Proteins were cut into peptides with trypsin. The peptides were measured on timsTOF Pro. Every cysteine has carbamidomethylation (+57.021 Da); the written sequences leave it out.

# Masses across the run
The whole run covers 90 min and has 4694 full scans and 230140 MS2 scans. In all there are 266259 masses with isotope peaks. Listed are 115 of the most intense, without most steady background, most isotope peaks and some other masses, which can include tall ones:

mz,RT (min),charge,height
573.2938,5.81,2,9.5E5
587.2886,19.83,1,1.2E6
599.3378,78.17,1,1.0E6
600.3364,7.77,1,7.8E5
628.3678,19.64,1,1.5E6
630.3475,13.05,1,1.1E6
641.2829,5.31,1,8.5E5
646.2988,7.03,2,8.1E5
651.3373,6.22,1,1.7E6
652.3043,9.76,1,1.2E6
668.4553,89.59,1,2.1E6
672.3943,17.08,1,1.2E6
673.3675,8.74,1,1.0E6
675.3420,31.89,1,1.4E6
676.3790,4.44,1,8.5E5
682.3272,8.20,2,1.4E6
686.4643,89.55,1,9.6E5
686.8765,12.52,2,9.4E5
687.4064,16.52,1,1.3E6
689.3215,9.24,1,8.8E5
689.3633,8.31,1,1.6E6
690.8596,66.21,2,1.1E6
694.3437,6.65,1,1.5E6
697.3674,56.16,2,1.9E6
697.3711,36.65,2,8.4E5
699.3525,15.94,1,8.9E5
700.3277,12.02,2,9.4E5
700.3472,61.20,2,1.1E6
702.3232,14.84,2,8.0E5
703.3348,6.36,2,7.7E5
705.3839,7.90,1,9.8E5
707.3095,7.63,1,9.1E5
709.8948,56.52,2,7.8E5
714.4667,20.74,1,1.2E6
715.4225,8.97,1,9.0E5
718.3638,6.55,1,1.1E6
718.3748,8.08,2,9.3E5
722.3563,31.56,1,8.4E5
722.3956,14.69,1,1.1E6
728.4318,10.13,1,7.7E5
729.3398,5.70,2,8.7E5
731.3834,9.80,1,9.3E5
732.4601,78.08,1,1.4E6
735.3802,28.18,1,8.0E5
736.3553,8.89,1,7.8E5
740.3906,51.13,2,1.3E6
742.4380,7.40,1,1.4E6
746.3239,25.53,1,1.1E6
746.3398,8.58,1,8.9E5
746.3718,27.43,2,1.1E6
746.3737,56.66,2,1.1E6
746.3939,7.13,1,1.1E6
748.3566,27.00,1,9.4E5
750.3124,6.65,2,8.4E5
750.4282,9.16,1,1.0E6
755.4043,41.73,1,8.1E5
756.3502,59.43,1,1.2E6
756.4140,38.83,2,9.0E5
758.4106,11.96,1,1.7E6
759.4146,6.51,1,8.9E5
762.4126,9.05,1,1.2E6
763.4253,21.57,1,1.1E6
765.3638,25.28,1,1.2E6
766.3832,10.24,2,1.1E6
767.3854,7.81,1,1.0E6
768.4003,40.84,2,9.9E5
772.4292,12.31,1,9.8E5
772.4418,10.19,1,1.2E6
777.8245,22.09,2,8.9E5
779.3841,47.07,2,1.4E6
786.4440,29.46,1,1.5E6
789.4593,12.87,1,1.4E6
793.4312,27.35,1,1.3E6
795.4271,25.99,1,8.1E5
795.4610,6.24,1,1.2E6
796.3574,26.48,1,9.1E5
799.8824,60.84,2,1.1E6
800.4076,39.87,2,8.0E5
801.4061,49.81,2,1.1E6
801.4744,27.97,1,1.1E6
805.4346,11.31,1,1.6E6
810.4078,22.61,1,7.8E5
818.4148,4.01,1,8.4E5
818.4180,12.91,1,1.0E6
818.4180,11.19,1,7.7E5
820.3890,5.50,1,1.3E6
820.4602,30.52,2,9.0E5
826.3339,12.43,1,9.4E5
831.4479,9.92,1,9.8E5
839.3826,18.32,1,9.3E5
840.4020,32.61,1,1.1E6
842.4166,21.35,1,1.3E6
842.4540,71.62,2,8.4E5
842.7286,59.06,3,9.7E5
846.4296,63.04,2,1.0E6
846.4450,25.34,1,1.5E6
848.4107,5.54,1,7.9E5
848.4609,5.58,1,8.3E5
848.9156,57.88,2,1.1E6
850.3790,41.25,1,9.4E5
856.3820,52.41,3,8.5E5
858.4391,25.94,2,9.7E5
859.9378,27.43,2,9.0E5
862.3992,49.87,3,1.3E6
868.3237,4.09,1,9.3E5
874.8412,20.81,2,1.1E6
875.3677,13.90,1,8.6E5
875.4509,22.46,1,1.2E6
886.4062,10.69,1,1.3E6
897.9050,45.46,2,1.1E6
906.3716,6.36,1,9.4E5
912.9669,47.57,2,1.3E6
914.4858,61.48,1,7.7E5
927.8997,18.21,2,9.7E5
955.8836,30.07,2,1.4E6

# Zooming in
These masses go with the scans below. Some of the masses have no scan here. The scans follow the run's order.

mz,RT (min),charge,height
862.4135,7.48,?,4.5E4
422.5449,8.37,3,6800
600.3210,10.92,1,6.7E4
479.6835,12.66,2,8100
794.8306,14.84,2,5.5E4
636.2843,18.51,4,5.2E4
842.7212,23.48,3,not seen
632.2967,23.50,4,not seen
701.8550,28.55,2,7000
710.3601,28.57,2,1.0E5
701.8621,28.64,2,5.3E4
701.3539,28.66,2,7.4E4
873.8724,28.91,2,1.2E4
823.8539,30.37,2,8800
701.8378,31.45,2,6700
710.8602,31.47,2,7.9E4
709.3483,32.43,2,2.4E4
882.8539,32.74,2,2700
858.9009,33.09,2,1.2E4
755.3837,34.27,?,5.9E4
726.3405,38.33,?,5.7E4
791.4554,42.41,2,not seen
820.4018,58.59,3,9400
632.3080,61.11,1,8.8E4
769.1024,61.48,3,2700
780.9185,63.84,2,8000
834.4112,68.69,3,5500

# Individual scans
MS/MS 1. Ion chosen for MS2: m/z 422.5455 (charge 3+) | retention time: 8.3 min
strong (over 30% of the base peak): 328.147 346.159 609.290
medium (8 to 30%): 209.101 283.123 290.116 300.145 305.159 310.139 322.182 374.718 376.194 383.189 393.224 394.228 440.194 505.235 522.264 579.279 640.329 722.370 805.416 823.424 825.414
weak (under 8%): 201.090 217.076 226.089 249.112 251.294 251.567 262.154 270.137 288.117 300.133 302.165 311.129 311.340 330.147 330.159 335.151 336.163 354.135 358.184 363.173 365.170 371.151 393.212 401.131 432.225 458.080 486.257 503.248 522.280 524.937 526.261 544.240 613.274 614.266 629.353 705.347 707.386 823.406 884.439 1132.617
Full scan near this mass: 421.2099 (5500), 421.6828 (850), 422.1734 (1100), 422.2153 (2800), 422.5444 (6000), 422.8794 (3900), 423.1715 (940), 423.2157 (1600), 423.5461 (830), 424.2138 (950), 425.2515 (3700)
Assignments: y2+ +FR 322.18 | y3+ +A 393.22 | y4+ +E 522.26 | y5+ +S 609.29 | y5++ 305.16 | y6+ +L 722.37 | y7+ +T 823.42 | b2+ +HA 209.10 | b3+ +H 346.16 | y3-NH3+ 376.19 | y4-NH3+ 505.24 | y6-NH3+ 705.35 | y7-H2O+ 805.42 | b3-H2O+ 328.15 | b5-H2O+ 526.26 | int(SEA) 288.12 | int(TLS) 302.17 | int(HPT) 336.16
Sequence: HAHPTLSEAFR
Chance of being right: 0.99

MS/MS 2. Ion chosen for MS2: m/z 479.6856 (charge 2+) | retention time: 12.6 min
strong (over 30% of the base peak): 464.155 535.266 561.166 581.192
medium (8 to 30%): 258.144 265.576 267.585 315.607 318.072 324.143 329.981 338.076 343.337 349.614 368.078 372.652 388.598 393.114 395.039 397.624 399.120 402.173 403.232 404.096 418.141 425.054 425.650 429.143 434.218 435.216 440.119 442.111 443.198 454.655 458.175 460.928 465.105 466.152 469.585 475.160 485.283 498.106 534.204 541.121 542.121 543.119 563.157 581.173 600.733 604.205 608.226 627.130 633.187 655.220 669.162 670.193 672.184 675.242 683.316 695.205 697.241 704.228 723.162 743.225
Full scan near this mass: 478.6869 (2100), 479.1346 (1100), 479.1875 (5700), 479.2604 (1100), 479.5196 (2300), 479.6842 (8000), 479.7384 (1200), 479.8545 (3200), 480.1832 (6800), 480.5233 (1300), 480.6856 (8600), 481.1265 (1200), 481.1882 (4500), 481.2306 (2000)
Assignments: -
Sequence: unknown

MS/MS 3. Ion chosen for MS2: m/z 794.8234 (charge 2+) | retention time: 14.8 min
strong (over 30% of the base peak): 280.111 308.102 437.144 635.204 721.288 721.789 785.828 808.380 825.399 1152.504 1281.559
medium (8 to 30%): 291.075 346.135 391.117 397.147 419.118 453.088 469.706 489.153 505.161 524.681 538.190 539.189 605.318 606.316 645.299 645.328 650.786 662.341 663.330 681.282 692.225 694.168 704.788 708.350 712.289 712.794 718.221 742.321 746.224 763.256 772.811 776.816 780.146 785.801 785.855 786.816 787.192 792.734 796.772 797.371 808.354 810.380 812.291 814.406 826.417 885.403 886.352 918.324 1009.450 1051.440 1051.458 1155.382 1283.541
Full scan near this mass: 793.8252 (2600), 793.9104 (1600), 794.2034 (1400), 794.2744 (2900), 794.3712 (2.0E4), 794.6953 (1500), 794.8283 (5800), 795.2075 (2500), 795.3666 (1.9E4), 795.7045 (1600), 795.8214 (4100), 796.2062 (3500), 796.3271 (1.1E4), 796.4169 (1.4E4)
Assignments: -
Sequence: no confident match

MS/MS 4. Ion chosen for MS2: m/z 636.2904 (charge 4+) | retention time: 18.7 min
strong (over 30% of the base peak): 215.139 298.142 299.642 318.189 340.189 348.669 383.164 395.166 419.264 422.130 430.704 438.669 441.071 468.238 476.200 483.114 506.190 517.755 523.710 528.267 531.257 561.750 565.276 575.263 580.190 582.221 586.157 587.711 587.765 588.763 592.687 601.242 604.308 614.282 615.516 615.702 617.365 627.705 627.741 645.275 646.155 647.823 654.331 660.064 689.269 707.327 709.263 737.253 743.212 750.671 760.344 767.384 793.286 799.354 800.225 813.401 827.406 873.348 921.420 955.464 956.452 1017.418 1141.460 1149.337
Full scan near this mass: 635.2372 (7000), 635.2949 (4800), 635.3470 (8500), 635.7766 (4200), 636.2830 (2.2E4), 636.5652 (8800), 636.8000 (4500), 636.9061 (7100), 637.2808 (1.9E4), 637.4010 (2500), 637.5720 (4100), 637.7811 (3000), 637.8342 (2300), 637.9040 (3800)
Assignments: y8+ 827.41 | y9+ +Q 955.46 | y12++ +PEL 647.82 | y15+++ +PAE 531.26 | b5+ 689.27 | b7++ +VY 476.20
Sequence: FM[+15.9949]EQHVYPAEPELQSHQASAAR
Chance of being right: 0.60

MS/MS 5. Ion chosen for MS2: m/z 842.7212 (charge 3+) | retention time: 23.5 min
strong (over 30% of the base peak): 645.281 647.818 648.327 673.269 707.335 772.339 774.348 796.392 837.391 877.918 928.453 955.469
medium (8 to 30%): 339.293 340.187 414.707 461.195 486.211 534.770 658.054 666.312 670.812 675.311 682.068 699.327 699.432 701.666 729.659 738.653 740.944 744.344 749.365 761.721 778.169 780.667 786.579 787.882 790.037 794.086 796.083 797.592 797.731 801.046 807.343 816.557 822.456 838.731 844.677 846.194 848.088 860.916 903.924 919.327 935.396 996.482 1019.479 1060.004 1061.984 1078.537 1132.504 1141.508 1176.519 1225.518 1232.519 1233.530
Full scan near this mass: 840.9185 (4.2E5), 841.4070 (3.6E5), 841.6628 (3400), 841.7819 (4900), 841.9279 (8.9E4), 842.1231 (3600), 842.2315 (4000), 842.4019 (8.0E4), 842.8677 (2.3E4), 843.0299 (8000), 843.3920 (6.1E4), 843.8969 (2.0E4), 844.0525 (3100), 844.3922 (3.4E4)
Assignments: y9+ 955.47 | y10++ +L 534.77 | y12++ +PE 647.82 | y15++ +PAE 796.39 | y16++ +Y 877.92 | y19++ +QHV 1060.00 | b5+ 673.27 | b6+ +V 772.34 | b7+ +Y 935.40 | b10+ +PAE 1232.52 | b18++ 1061.98 | b21++ +SAA 1176.52 | y15-NH3++ 787.88 | b20-NH3++ 1132.50 | a6+ 744.34 | int(YPAE) 461.20 | b10+ iso1 1233.53
Sequence: FMEQHVYPAEPELQSHQASAAR
Chance of being right: 0.90

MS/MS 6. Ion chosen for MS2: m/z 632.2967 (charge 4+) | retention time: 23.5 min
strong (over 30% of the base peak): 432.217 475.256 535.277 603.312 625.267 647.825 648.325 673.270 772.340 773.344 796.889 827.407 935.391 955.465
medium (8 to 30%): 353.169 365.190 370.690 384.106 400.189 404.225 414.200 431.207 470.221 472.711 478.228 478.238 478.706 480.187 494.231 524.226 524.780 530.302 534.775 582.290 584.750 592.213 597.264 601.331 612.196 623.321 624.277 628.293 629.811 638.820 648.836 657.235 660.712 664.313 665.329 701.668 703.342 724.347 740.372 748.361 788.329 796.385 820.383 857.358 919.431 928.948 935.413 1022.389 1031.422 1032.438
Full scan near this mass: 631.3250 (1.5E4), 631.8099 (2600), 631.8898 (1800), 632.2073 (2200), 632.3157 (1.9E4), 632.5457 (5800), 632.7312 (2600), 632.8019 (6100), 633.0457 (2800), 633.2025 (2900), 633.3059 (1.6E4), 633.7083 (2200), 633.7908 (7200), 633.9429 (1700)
The same neutral mass as scan 5, in a different charge state and at about the same time. Recurring here: scan 5's b5+, b6+, b7+, y9+, y10++, y12++ and y15++.
Assignments: y4+ 404.23 | y5+ +A 475.26 | y6+ +Q 603.31 | y7+ +H 740.37 | y7++ 370.69 | y8+ +S 827.41 | y8++ 414.20 | y9+ +Q 955.47 | y9++ 478.24 | y10++ +L 534.78 | y12++ +PE 647.83 | y12+++ 432.22 | y15++ +PAE 796.39 | y18+++ +HVY 664.31 | b5+ 673.27 | b6+ +V 772.34 | b7+ +Y 935.41 | b8+ +P 1032.44 | y12-H2O++ 638.82 | y13-H2O++ 703.34 | int(QHV) 365.19 | int(EQHV) 494.23 | y15++ iso1 796.89
Sequence: FMEQHVYPAEPELQSHQASAAR
Chance of being right: 0.99

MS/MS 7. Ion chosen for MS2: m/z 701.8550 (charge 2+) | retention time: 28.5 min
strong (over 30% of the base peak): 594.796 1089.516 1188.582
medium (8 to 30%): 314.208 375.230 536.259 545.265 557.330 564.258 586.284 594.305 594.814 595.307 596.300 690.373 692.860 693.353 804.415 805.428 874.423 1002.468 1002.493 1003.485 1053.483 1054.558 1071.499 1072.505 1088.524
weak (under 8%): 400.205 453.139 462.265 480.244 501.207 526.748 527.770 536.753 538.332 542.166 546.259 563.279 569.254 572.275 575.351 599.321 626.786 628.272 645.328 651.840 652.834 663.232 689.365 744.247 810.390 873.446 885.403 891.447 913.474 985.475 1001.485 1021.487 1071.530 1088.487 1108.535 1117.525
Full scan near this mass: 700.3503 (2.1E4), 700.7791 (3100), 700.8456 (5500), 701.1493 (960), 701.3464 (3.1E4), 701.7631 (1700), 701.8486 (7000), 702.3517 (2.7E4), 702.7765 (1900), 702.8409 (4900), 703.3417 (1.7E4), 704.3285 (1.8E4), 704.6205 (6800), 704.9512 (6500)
Assignments: y3+ +SLR 375.23 | y4+ +S 462.27 | y5+ +L 575.35 | y6+ +D 690.37 | y7+ +N 804.42 | y8+ +S 891.45 | y9+ +Q[-17.0265] 1002.49 | y10+ +S 1089.52 | y10++ 545.27 | y11+ +V 1188.58 | y11++ 594.80 | b3+ +TLV 314.21 | y5-H2O+ 557.33 | y8-H2O+ 873.45 | y8-NH3+ 874.42 | y9-NH3+ 985.48 | y10-H2O+ 1071.50 | y10-NH3+ 1072.51 | y10-H2O++ 536.26 | y10-NH3++ 536.75 | y11-NH3++ 586.28 | precursor-H2O++ 692.86 | precursor-NH3++ 693.35
Sequence: TLVSQ[-17.0265]SNDLSSLR
Chance of being right: 0.65
Runners-up: TLVSQSN[-17.0265]DLSSLR 0.05
The doubt is over which residue is modified.

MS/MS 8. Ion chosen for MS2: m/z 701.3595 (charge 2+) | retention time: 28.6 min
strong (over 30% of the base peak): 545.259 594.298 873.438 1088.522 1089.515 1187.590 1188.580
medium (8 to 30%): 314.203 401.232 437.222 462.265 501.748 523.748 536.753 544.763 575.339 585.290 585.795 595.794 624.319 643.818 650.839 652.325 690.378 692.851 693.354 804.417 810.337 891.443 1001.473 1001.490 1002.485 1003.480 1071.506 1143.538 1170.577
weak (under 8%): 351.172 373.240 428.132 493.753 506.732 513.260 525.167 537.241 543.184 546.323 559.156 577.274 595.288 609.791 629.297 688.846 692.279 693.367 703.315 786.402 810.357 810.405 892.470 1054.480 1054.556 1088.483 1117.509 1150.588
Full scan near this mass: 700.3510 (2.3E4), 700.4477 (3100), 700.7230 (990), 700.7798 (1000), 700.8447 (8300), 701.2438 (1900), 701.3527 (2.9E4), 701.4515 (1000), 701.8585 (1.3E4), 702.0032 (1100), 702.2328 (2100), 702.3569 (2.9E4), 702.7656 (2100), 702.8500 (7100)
Assignments: y4+ 462.27 | y5+ +L 575.34 | y6+ +D 690.38 | y7+ +N 804.42 | y8+ +S[-18.0106] 873.44 | y8++ 437.22 | y9+ +Q 1001.49 | y10+ +S 1088.52 | y10++ 544.76 | y11+ +V 1187.59 | y11++ 594.30 | y12++ +L 650.84 | b3+ +TLV 314.20 | b4+ +S 401.23 | y7-H2O+ 786.40 | y10-NH3+ 1071.51 | y11-NH3+ 1170.58 | y11-H2O++ 585.29 | y11-NH3++ 585.80 | b8-NH3+ 810.36 | a4+ 373.24 | precursor-NH3++ 692.85 | precursor-NH3++ iso1 693.35
Sequence: TLVSQS[-18.0106]NDLSSLR
Chance of being right: 0.80

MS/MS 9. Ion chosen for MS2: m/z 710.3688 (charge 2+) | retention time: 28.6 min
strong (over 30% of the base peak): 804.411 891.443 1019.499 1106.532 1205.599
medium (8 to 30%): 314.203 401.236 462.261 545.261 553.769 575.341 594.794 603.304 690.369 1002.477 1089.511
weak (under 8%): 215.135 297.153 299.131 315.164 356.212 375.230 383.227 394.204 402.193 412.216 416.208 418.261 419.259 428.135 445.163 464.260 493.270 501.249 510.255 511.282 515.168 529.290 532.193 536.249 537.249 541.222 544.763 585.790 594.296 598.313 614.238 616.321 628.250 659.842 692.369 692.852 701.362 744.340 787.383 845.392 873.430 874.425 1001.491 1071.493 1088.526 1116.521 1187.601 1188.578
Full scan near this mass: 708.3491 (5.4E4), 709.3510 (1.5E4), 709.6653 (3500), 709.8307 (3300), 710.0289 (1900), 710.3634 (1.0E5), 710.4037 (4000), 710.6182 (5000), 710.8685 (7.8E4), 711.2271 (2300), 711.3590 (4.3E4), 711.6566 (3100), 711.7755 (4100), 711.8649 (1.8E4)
Assignments: y3+ +SLR 375.23 | y4+ +S 462.26 | y5+ +L 575.34 | y6+ +D 690.37 | y7+ +N 804.41 | y8+ +S 891.44 | y9+ +Q 1019.50 | y9++ 510.26 | y10+ +S 1106.53 | y10++ 553.77 | y11+ +V 1205.60 | y11++ 603.30 | y12++ +L 659.84 | b2+ +TL 215.14 | b3+ +V 314.20 | b4+ +S 401.24 | b5+ +Q 529.29 | b6+ +S 616.32 | b8+ +ND 845.39 | y7-NH3+ 787.38 | y8-H2O+ 873.43 | y8-NH3+ 874.43 | y9-H2O+ 1001.49 | y9-NH3+ 1002.48 | y9-H2O++ 501.25 | y10-H2O+ 1088.53 | y10-NH3+ 1089.51 | y10-H2O++ 544.76 | y10-NH3++ 545.26 | y11-H2O+ 1187.60 | y11-NH3+ 1188.58 | y11-H2O++ 594.30 | y11-NH3++ 594.79 | b4-H2O+ 383.23 | b5-H2O+ 511.28 | b6-H2O+ 598.31 | precursor-H2O++ 701.36 | int(VSQ-H2O) 297.15 | int(VSQ) 315.16 | int(VSQS) 402.19 | int(QSND) 445.16
Sequence: TLVSQSNDLSSLR
Chance of being right: 0.99

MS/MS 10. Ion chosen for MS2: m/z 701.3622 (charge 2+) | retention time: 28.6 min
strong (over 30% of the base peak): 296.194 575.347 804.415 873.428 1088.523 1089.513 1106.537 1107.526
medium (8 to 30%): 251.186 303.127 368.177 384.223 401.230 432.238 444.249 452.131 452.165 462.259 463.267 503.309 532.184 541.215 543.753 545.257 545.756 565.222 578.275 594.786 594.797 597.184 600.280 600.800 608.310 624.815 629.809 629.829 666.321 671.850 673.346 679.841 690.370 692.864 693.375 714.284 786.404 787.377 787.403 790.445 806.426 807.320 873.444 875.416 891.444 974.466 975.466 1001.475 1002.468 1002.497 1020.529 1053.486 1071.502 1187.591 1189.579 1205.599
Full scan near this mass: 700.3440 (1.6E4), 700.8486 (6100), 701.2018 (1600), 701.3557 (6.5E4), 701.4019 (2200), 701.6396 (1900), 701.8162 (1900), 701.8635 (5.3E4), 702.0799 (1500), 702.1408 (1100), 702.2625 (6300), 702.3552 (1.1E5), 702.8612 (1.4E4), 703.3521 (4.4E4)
Assignments: -
Sequence: no reliable match

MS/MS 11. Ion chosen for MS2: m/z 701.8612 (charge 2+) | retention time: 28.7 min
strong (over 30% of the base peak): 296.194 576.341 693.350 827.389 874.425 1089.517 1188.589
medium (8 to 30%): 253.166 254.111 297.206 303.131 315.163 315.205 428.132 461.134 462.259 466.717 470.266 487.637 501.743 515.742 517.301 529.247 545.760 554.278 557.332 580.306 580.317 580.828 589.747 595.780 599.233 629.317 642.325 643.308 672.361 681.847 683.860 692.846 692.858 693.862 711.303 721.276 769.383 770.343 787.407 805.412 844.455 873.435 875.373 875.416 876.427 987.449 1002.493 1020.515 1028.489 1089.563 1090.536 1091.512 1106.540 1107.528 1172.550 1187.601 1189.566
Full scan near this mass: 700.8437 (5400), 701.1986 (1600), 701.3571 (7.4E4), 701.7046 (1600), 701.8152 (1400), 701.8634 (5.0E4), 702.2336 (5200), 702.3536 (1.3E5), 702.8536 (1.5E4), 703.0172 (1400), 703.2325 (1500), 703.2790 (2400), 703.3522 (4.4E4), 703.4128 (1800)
Assignments: y4+ 462.26 | y7+ +N[-17.0265]DL 787.41 | y8+ +S 874.43 | y9+ +Q 1002.49 | y9++ 501.74 | y10+ +S 1089.52 | y11+ +V 1188.59 | b10+ 1028.49 | y5-H2O+ 557.33 | y6-H2O+ 672.36 | y7-H2O+ 769.38 | y12-H2O++ 642.33 | b3-H2O+ 296.19 | precursor-H2O++ 692.86 | precursor-NH3++ 693.35 | int(SQS) 303.13
Sequence: TLVSQSN[-17.0265]DLSSLR
Chance of being right: 0.35

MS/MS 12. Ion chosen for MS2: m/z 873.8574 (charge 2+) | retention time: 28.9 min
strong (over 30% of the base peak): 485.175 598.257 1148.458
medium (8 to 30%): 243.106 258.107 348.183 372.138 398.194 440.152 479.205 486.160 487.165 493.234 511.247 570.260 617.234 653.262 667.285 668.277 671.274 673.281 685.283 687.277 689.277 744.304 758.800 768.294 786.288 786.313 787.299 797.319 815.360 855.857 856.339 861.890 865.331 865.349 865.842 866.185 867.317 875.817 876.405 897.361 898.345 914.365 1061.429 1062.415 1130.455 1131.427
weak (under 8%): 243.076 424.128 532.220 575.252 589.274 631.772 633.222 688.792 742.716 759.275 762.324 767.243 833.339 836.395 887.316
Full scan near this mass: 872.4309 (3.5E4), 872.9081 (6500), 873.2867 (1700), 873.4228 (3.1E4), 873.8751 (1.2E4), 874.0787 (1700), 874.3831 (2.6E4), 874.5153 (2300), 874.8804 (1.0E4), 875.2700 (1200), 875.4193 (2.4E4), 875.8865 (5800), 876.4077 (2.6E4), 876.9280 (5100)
Assignments: y3+ +SNK 348.18 | y4+ +Y 511.25 | y5+ +C 671.27 | y6+ +D 786.31 | y7+ +Q 914.37 | y8+ +F 1061.43 | y9+ +S 1148.46 | b4+ 486.16 | b7+ +LSF 833.34 | y4-H2O+ 493.23 | y5-H2O+ 653.26 | y6-H2O+ 768.29 | y9-H2O+ 1130.46 | y9-NH3+ 1131.43 | b2-H2O+ 243.08 | b6-H2O+ 668.28 | precursor-NH3++ 865.35
Sequence: EMQN[-17.0265]LSFQDCYSNK
Chance of being right: 0.20
Runners-up: EMQ[-17.0265]NLSFQDCYSNK 0.15
The doubt is over which residue is modified.

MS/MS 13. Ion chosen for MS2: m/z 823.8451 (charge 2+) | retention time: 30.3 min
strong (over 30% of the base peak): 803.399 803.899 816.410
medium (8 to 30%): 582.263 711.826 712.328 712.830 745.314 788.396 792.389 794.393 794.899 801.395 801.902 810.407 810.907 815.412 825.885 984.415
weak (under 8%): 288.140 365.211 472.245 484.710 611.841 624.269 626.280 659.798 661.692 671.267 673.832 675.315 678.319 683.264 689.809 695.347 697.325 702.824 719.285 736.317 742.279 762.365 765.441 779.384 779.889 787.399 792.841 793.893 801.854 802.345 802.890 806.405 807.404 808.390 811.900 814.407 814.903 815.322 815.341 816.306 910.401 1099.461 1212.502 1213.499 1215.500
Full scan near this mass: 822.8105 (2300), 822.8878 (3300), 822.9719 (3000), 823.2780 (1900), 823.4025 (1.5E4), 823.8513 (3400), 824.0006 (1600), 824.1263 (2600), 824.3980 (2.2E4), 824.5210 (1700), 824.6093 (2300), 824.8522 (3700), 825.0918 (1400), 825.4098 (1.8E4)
Assignments: y3+ +FAK 365.21 | y5+ +GC 582.26 | y6+ +I 695.35 | y8+ +CE 984.42 | y10+ +NN 1212.50 | y11++ +E 671.27 | y6-NH3+ 678.32 | precursor-NH3++ 815.32 | y10+ iso1 1213.50
Sequence: ASFENNCEIGCFAK
Chance of being right: 0.85

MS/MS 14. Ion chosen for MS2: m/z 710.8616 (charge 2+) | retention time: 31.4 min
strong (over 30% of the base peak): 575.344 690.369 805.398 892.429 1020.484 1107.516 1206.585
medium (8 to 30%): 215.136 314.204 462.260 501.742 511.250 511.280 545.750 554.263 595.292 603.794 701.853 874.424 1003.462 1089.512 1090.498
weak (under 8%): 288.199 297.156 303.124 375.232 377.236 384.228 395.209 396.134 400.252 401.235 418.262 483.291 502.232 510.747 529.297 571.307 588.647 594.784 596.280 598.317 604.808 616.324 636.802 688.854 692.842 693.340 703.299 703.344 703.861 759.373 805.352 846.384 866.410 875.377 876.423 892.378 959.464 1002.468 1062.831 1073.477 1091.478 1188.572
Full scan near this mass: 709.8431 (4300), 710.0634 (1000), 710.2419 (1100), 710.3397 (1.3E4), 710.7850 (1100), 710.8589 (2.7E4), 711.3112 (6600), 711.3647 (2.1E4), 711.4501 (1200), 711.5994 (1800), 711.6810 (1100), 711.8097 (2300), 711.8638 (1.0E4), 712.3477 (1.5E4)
Compared with scan 9, this peptide measures about 0.99 Da heavier. Recurring here: scan 9's b3+, b4+, b5+, b6+, y3+, y4+, y5+ and y6+. Moved by the same mass, divided by the ion's charge: scan 9's b8+ to 846.38, y7+ to 805.40, y8+ to 892.43, y9+ to 1020.48, y9++ to 510.75.
Assignments: y2+ +LR 288.20 | y3+ +S 375.23 | y4+ +S 462.26 | y5+ +L 575.34 | y6+ +D 690.37 | y7+ +N[+0.9840] 805.40 | y8+ +S 892.43 | y9+ +Q 1020.48 | y9++ 510.75 | y10+ +S 1107.52 | y10++ 554.26 | y11+ +V 1206.59 | y11++ 603.79 | b2+ +TL 215.14 | b3+ +V 314.20 | b4+ +S 401.24 | b5+ +Q 529.30 | b6+ +S 616.32 | b8+ +N[+0.9840]D 846.38 | b9+ +L 959.46 | y8-H2O+ 874.42 | y9-H2O+ 1002.47 | y9-NH3+ 1003.46 | y9-H2O++ 501.74 | y9-NH3++ 502.23 | y10-H2O+ 1089.51 | y10-NH3+ 1090.50 | y10-NH3++ 545.75 | y11-H2O+ 1188.57 | y11-H2O++ 594.78 | b5-H2O+ 511.28 | b6-H2O+ 598.32 | precursor-H2O++ 701.85 | int(SQS) 303.12
Sequence: TLVSQSN[+0.9840]DLSSLR
Chance of being right: 0.99

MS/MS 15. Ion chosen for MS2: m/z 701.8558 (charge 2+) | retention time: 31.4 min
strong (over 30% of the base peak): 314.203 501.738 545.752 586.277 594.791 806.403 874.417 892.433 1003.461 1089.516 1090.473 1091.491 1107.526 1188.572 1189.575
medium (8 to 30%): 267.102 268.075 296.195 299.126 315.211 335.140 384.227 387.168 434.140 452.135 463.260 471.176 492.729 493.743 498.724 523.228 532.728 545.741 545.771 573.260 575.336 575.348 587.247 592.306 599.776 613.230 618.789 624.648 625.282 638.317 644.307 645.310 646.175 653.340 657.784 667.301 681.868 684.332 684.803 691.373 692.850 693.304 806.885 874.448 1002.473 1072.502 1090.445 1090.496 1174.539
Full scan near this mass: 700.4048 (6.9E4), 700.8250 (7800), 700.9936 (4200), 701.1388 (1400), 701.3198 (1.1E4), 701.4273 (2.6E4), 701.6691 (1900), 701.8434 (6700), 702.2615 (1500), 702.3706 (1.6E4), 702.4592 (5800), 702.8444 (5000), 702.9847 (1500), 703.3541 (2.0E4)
Assignments: y5+ 575.35 | y8+ +SN[-17.0265]D 874.42 | y9+ +Q 1002.47 | y9++ 501.74 | y10+ +S 1089.52 | y11+ +V 1188.57 | y11++ 594.79 | b3+ +TLV 314.20 | y9-H2O++ 492.73 | y11-NH3++ 586.28 | b3-H2O+ 296.20 | precursor-H2O++ 692.85
Sequence: TLVSQSN[-17.0265]DLSSLR
Chance of being right: 0.40

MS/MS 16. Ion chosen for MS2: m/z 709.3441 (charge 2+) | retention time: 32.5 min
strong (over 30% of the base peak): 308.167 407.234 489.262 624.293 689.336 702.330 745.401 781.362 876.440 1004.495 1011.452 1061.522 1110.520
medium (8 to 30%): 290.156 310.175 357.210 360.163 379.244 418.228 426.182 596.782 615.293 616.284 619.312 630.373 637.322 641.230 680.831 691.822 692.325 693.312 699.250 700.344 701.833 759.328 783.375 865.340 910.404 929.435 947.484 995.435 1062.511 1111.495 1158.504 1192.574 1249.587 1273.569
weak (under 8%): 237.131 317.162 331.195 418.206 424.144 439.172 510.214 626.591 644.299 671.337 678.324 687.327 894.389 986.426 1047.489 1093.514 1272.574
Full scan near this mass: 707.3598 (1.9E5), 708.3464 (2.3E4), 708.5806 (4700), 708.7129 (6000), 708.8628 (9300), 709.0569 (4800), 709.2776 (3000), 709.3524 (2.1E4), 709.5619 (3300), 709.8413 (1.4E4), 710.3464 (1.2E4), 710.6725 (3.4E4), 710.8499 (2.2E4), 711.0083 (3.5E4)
Assignments: y4+ 489.26 | y6+ +YE 781.36 | y7+ +E 910.40 | y8+ +T 1011.45 | y9+ +V 1110.52 | y10++ +H 624.29 | y11++ +L 680.83 | b3+ +GLH 308.17 | b4+ +V 407.23 | b6+ +TE 637.32 | b8+ +YE 929.44 | b10+ +DN 1158.50 | y3-NH3+ 357.21 | y10-H2O++ 615.29 | b3-H2O+ 290.16 | b6-H2O+ 619.31 | a4+ 379.24 | precursor-H2O++ 700.34 | int(HV) 237.13
Sequence: GLHVTEYEDNLK
Chance of being right: 0.99

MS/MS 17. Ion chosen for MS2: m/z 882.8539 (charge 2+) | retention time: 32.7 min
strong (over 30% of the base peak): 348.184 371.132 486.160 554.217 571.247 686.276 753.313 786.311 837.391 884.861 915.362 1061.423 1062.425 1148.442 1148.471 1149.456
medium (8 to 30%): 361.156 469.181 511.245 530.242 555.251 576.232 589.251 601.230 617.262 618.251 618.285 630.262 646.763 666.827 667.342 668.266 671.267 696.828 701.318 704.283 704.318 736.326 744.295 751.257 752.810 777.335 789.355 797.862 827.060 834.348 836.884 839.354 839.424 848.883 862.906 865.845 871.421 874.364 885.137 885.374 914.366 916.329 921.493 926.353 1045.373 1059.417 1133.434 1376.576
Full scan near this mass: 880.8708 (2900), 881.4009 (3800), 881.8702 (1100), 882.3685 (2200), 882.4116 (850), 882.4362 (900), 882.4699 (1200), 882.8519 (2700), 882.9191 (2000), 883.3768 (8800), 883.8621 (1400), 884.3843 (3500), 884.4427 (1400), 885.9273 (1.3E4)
Assignments: y3+ +SNK 348.18 | y4+ +Y 511.25 | y5+ +C 671.27 | y6+ +D 786.31 | y7+ +Q 914.37 | y8+ +F 1061.42 | y9+ +S 1148.47 | y11+ +N[+0.9840]L 1376.58 | y12++ +Q 752.81 | b5+ 617.26 | b6+ +S 704.28 | y12-NH3++ 744.30 | b3-H2O+ 371.13 | b4-H2O+ 486.16 | b6-H2O+ 686.28 | b7-NH3+ 834.35 | a3+ 361.16 | precursor-NH3++ 874.36 | y8+ iso1 1062.43
Sequence: EMQN[+0.9840]LSFQDCYSNK
Chance of being right: 0.98

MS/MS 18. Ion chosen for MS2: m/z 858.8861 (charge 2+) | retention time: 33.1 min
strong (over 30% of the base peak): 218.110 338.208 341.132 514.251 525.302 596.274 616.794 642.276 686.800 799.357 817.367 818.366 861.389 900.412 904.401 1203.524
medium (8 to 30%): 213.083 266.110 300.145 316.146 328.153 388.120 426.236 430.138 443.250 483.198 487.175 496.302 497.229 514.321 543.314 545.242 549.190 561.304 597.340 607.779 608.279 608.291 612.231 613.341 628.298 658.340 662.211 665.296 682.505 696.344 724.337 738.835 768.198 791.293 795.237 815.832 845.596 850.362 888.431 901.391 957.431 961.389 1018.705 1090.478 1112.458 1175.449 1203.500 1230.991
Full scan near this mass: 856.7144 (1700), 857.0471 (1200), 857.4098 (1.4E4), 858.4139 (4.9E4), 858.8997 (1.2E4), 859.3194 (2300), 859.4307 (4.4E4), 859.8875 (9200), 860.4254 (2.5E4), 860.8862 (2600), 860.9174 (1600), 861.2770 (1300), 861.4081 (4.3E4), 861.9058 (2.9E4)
Assignments: y2+ +AQ 218.11 | y5+ +PAQ 514.25 | y6+ +N 628.30 | y9+ +SAN 900.41 | y11+ +DC 1175.45 | b4+ 443.25 | b7+ +VDC 817.37 | b8+ +S 904.40 | b11+ +ANN 1203.52 | y5-NH3+ 497.23 | b3-H2O+ 338.21 | b7-H2O+ 799.36 | b9-H2O+ 957.43
Sequence: EILSVDCSANNPAQAQ
Chance of being right: 0.80

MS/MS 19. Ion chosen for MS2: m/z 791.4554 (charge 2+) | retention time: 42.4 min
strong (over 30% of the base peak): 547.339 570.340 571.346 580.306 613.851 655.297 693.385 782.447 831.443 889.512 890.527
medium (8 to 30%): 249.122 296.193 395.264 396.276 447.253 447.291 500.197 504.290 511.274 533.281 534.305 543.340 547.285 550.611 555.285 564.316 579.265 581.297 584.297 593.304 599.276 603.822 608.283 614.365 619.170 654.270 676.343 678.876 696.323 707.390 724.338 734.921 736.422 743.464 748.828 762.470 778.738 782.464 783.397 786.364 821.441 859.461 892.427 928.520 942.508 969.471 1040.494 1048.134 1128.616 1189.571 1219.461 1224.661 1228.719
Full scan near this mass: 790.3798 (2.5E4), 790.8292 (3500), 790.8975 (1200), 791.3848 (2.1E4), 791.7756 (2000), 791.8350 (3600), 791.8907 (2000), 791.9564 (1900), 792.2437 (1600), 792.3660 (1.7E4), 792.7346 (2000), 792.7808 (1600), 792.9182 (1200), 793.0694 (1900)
Assignments: y5+ 547.34 | y8+ +QTI 889.51 | y10++ +HI 570.34 | y11++ +S 613.85 | y13++ +LE 734.92 | b5+ 580.31 | b6+ +I 693.39 | b7+ +Q 821.44 | y7-H2O+ 743.46 | b11-NH3++ 603.82 | precursor-H2O++ 782.46
Sequence: LLESHIQTITSIVK
Chance of being right: 0.99

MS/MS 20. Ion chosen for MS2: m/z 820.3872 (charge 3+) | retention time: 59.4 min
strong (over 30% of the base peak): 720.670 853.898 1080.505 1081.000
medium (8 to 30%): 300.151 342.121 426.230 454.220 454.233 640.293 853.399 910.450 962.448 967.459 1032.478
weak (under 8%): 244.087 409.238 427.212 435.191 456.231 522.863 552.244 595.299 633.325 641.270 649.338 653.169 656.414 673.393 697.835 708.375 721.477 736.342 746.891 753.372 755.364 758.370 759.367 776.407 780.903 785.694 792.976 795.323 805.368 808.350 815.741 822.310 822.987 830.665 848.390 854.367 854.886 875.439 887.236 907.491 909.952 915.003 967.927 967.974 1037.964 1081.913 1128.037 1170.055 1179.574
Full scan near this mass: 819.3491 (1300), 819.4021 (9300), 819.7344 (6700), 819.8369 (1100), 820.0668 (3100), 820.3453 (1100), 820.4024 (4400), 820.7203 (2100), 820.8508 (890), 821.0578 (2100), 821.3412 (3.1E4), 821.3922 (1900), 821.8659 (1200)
Assignments: -
Sequence: none found

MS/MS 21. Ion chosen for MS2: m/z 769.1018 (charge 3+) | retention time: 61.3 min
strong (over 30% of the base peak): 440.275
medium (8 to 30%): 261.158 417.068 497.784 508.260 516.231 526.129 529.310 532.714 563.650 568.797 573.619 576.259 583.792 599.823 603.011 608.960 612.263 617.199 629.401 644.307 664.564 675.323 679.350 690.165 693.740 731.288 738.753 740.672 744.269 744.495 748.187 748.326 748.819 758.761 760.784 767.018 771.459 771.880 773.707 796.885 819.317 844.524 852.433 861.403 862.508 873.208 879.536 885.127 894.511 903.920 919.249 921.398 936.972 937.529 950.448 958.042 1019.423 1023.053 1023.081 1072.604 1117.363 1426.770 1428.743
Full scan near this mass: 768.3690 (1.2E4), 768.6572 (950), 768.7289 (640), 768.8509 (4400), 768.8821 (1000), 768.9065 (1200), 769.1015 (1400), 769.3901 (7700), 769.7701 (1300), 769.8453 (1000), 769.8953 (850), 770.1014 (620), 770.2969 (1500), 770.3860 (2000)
Assignments: y3+ +HRK 440.28 | y7+ 879.54 | y8++ +D 497.78 | b13+ 1426.77
Sequence: LLTLVVTDLVDEDLVLNHRK
Chance of being right: 0.50
Runners-up: LRPIPITASVEIQEPSSRRR 0.10
More than one peptide fits the precursor and some of the fragments.

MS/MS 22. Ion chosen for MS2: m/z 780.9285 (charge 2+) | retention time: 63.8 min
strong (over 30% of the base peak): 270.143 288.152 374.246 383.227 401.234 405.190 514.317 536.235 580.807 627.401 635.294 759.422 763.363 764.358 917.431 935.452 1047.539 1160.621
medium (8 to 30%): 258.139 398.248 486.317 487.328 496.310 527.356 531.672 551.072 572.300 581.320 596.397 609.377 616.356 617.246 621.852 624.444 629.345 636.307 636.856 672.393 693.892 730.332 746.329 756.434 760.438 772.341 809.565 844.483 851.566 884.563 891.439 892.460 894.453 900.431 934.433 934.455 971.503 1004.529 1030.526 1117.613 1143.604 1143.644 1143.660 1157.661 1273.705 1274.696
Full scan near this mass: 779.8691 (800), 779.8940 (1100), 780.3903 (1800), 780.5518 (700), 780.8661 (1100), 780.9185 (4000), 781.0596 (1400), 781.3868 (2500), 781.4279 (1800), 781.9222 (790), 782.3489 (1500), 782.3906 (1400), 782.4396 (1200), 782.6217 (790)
Assignments: y3+ +EEK 405.19 | y4+ +M 536.24 | y5+ +V 635.29 | y6+ +Q 763.36 | y7+ +K[+43.0058] 934.46 | y8+ +L 1047.54 | y9+ +I 1160.62 | y10+ +I 1273.71 | y11++ +L 693.89 | b3+ +SSL 288.15 | b4+ +I 401.23 | b5+ +I 514.32 | b6+ +L 627.40 | y2-H2O+ 258.14 | y6-NH3+ 746.33 | y7-NH3+ 917.43 | y9-NH3+ 1143.60 | y9-NH3++ 572.30 | b3-H2O+ 270.14 | b4-H2O+ 383.23 | b5-H2O+ 496.31
Sequence: SSLIILK[+43.0058]QVMEEK
Chance of being right: 0.90

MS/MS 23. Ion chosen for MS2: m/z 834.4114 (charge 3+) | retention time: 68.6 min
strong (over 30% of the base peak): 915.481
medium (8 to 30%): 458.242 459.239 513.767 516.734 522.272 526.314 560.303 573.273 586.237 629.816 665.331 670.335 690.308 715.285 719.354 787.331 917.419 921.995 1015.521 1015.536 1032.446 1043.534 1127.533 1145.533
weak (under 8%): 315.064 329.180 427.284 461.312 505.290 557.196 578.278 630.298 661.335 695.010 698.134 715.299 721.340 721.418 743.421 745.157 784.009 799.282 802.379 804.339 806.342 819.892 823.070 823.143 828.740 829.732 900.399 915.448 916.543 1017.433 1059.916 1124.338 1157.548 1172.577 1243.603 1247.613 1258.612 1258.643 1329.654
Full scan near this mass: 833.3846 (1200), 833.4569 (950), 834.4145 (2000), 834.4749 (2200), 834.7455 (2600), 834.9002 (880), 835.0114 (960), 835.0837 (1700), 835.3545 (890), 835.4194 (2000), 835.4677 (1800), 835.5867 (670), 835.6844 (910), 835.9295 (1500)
Assignments: y6+ 719.35 | y8+ +PV 915.48 | y8++ 458.24 | y9+ +Q 1043.53 | y9++ 522.27 | y10+ +E 1172.58 | y11+ +A 1243.60 | y18++ 1015.54 | b5+ 586.24 | b7+ +FA 804.34 | b8+ +I 917.42 | b9+ +D 1032.45 | b10+ +L 1145.53 | b11+ +I 1258.64 | b12+ +A 1329.65 | y9-NH3++ 513.77 | y10-NH3++ 578.28 | y12-NH3++ 670.34 | b6-H2O+ 715.30 | b7-NH3+ 787.33 | b8-NH3+ 900.40 | b10-H2O+ 1127.53 | precursor-NH3+++ 828.74 | int(VQT) 329.18
Sequence: EVNENFAIDLIAEQPVSEVQTR
Chance of being right: 0.90

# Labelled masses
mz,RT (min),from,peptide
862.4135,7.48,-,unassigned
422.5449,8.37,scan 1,HAHPTLSEAFR
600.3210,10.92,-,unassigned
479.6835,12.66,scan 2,unassigned
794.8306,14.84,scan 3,unassigned
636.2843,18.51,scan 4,FM[+15.9949]EQHVYPAEPELQSHQASAAR (uncertain)
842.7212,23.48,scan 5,FMEQHVYPAEPELQSHQASAAR
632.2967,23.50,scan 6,FMEQHVYPAEPELQSHQASAAR
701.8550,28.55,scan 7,TLVSQ[-17.0265]SNDLSSLR (uncertain)
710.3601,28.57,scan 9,TLVSQSNDLSSLR
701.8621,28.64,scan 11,TLVSQSN[-17.0265]DLSSLR (only a guess)
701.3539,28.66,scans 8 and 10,TLVSQS[-18.0106]NDLSSLR (uncertain)
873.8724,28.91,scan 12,EMQN[-17.0265]LSFQDCYSNK (only a guess)
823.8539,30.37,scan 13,ASFENNCEIGCFAK
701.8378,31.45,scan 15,TLVSQSN[-17.0265]DLSSLR (only a guess)
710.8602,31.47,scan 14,TLVSQSN[+0.9840]DLSSLR
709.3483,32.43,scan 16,GLHVTEYEDNLK
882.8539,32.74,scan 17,EMQN[+0.9840]LSFQDCYSNK
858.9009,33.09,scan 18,EILSVDCSANNPAQAQ (uncertain)
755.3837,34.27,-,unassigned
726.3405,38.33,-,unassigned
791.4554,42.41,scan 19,LLESHIQTITSIVK
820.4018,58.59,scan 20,unassigned
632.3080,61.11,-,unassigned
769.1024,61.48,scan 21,LLTLVVTDLVDEDLVLNHRK (only a guess)
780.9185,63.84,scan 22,SSLIILK[+43.0058]QVMEEK
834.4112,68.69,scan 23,EVNENFAIDLIAEQPVSEVQTR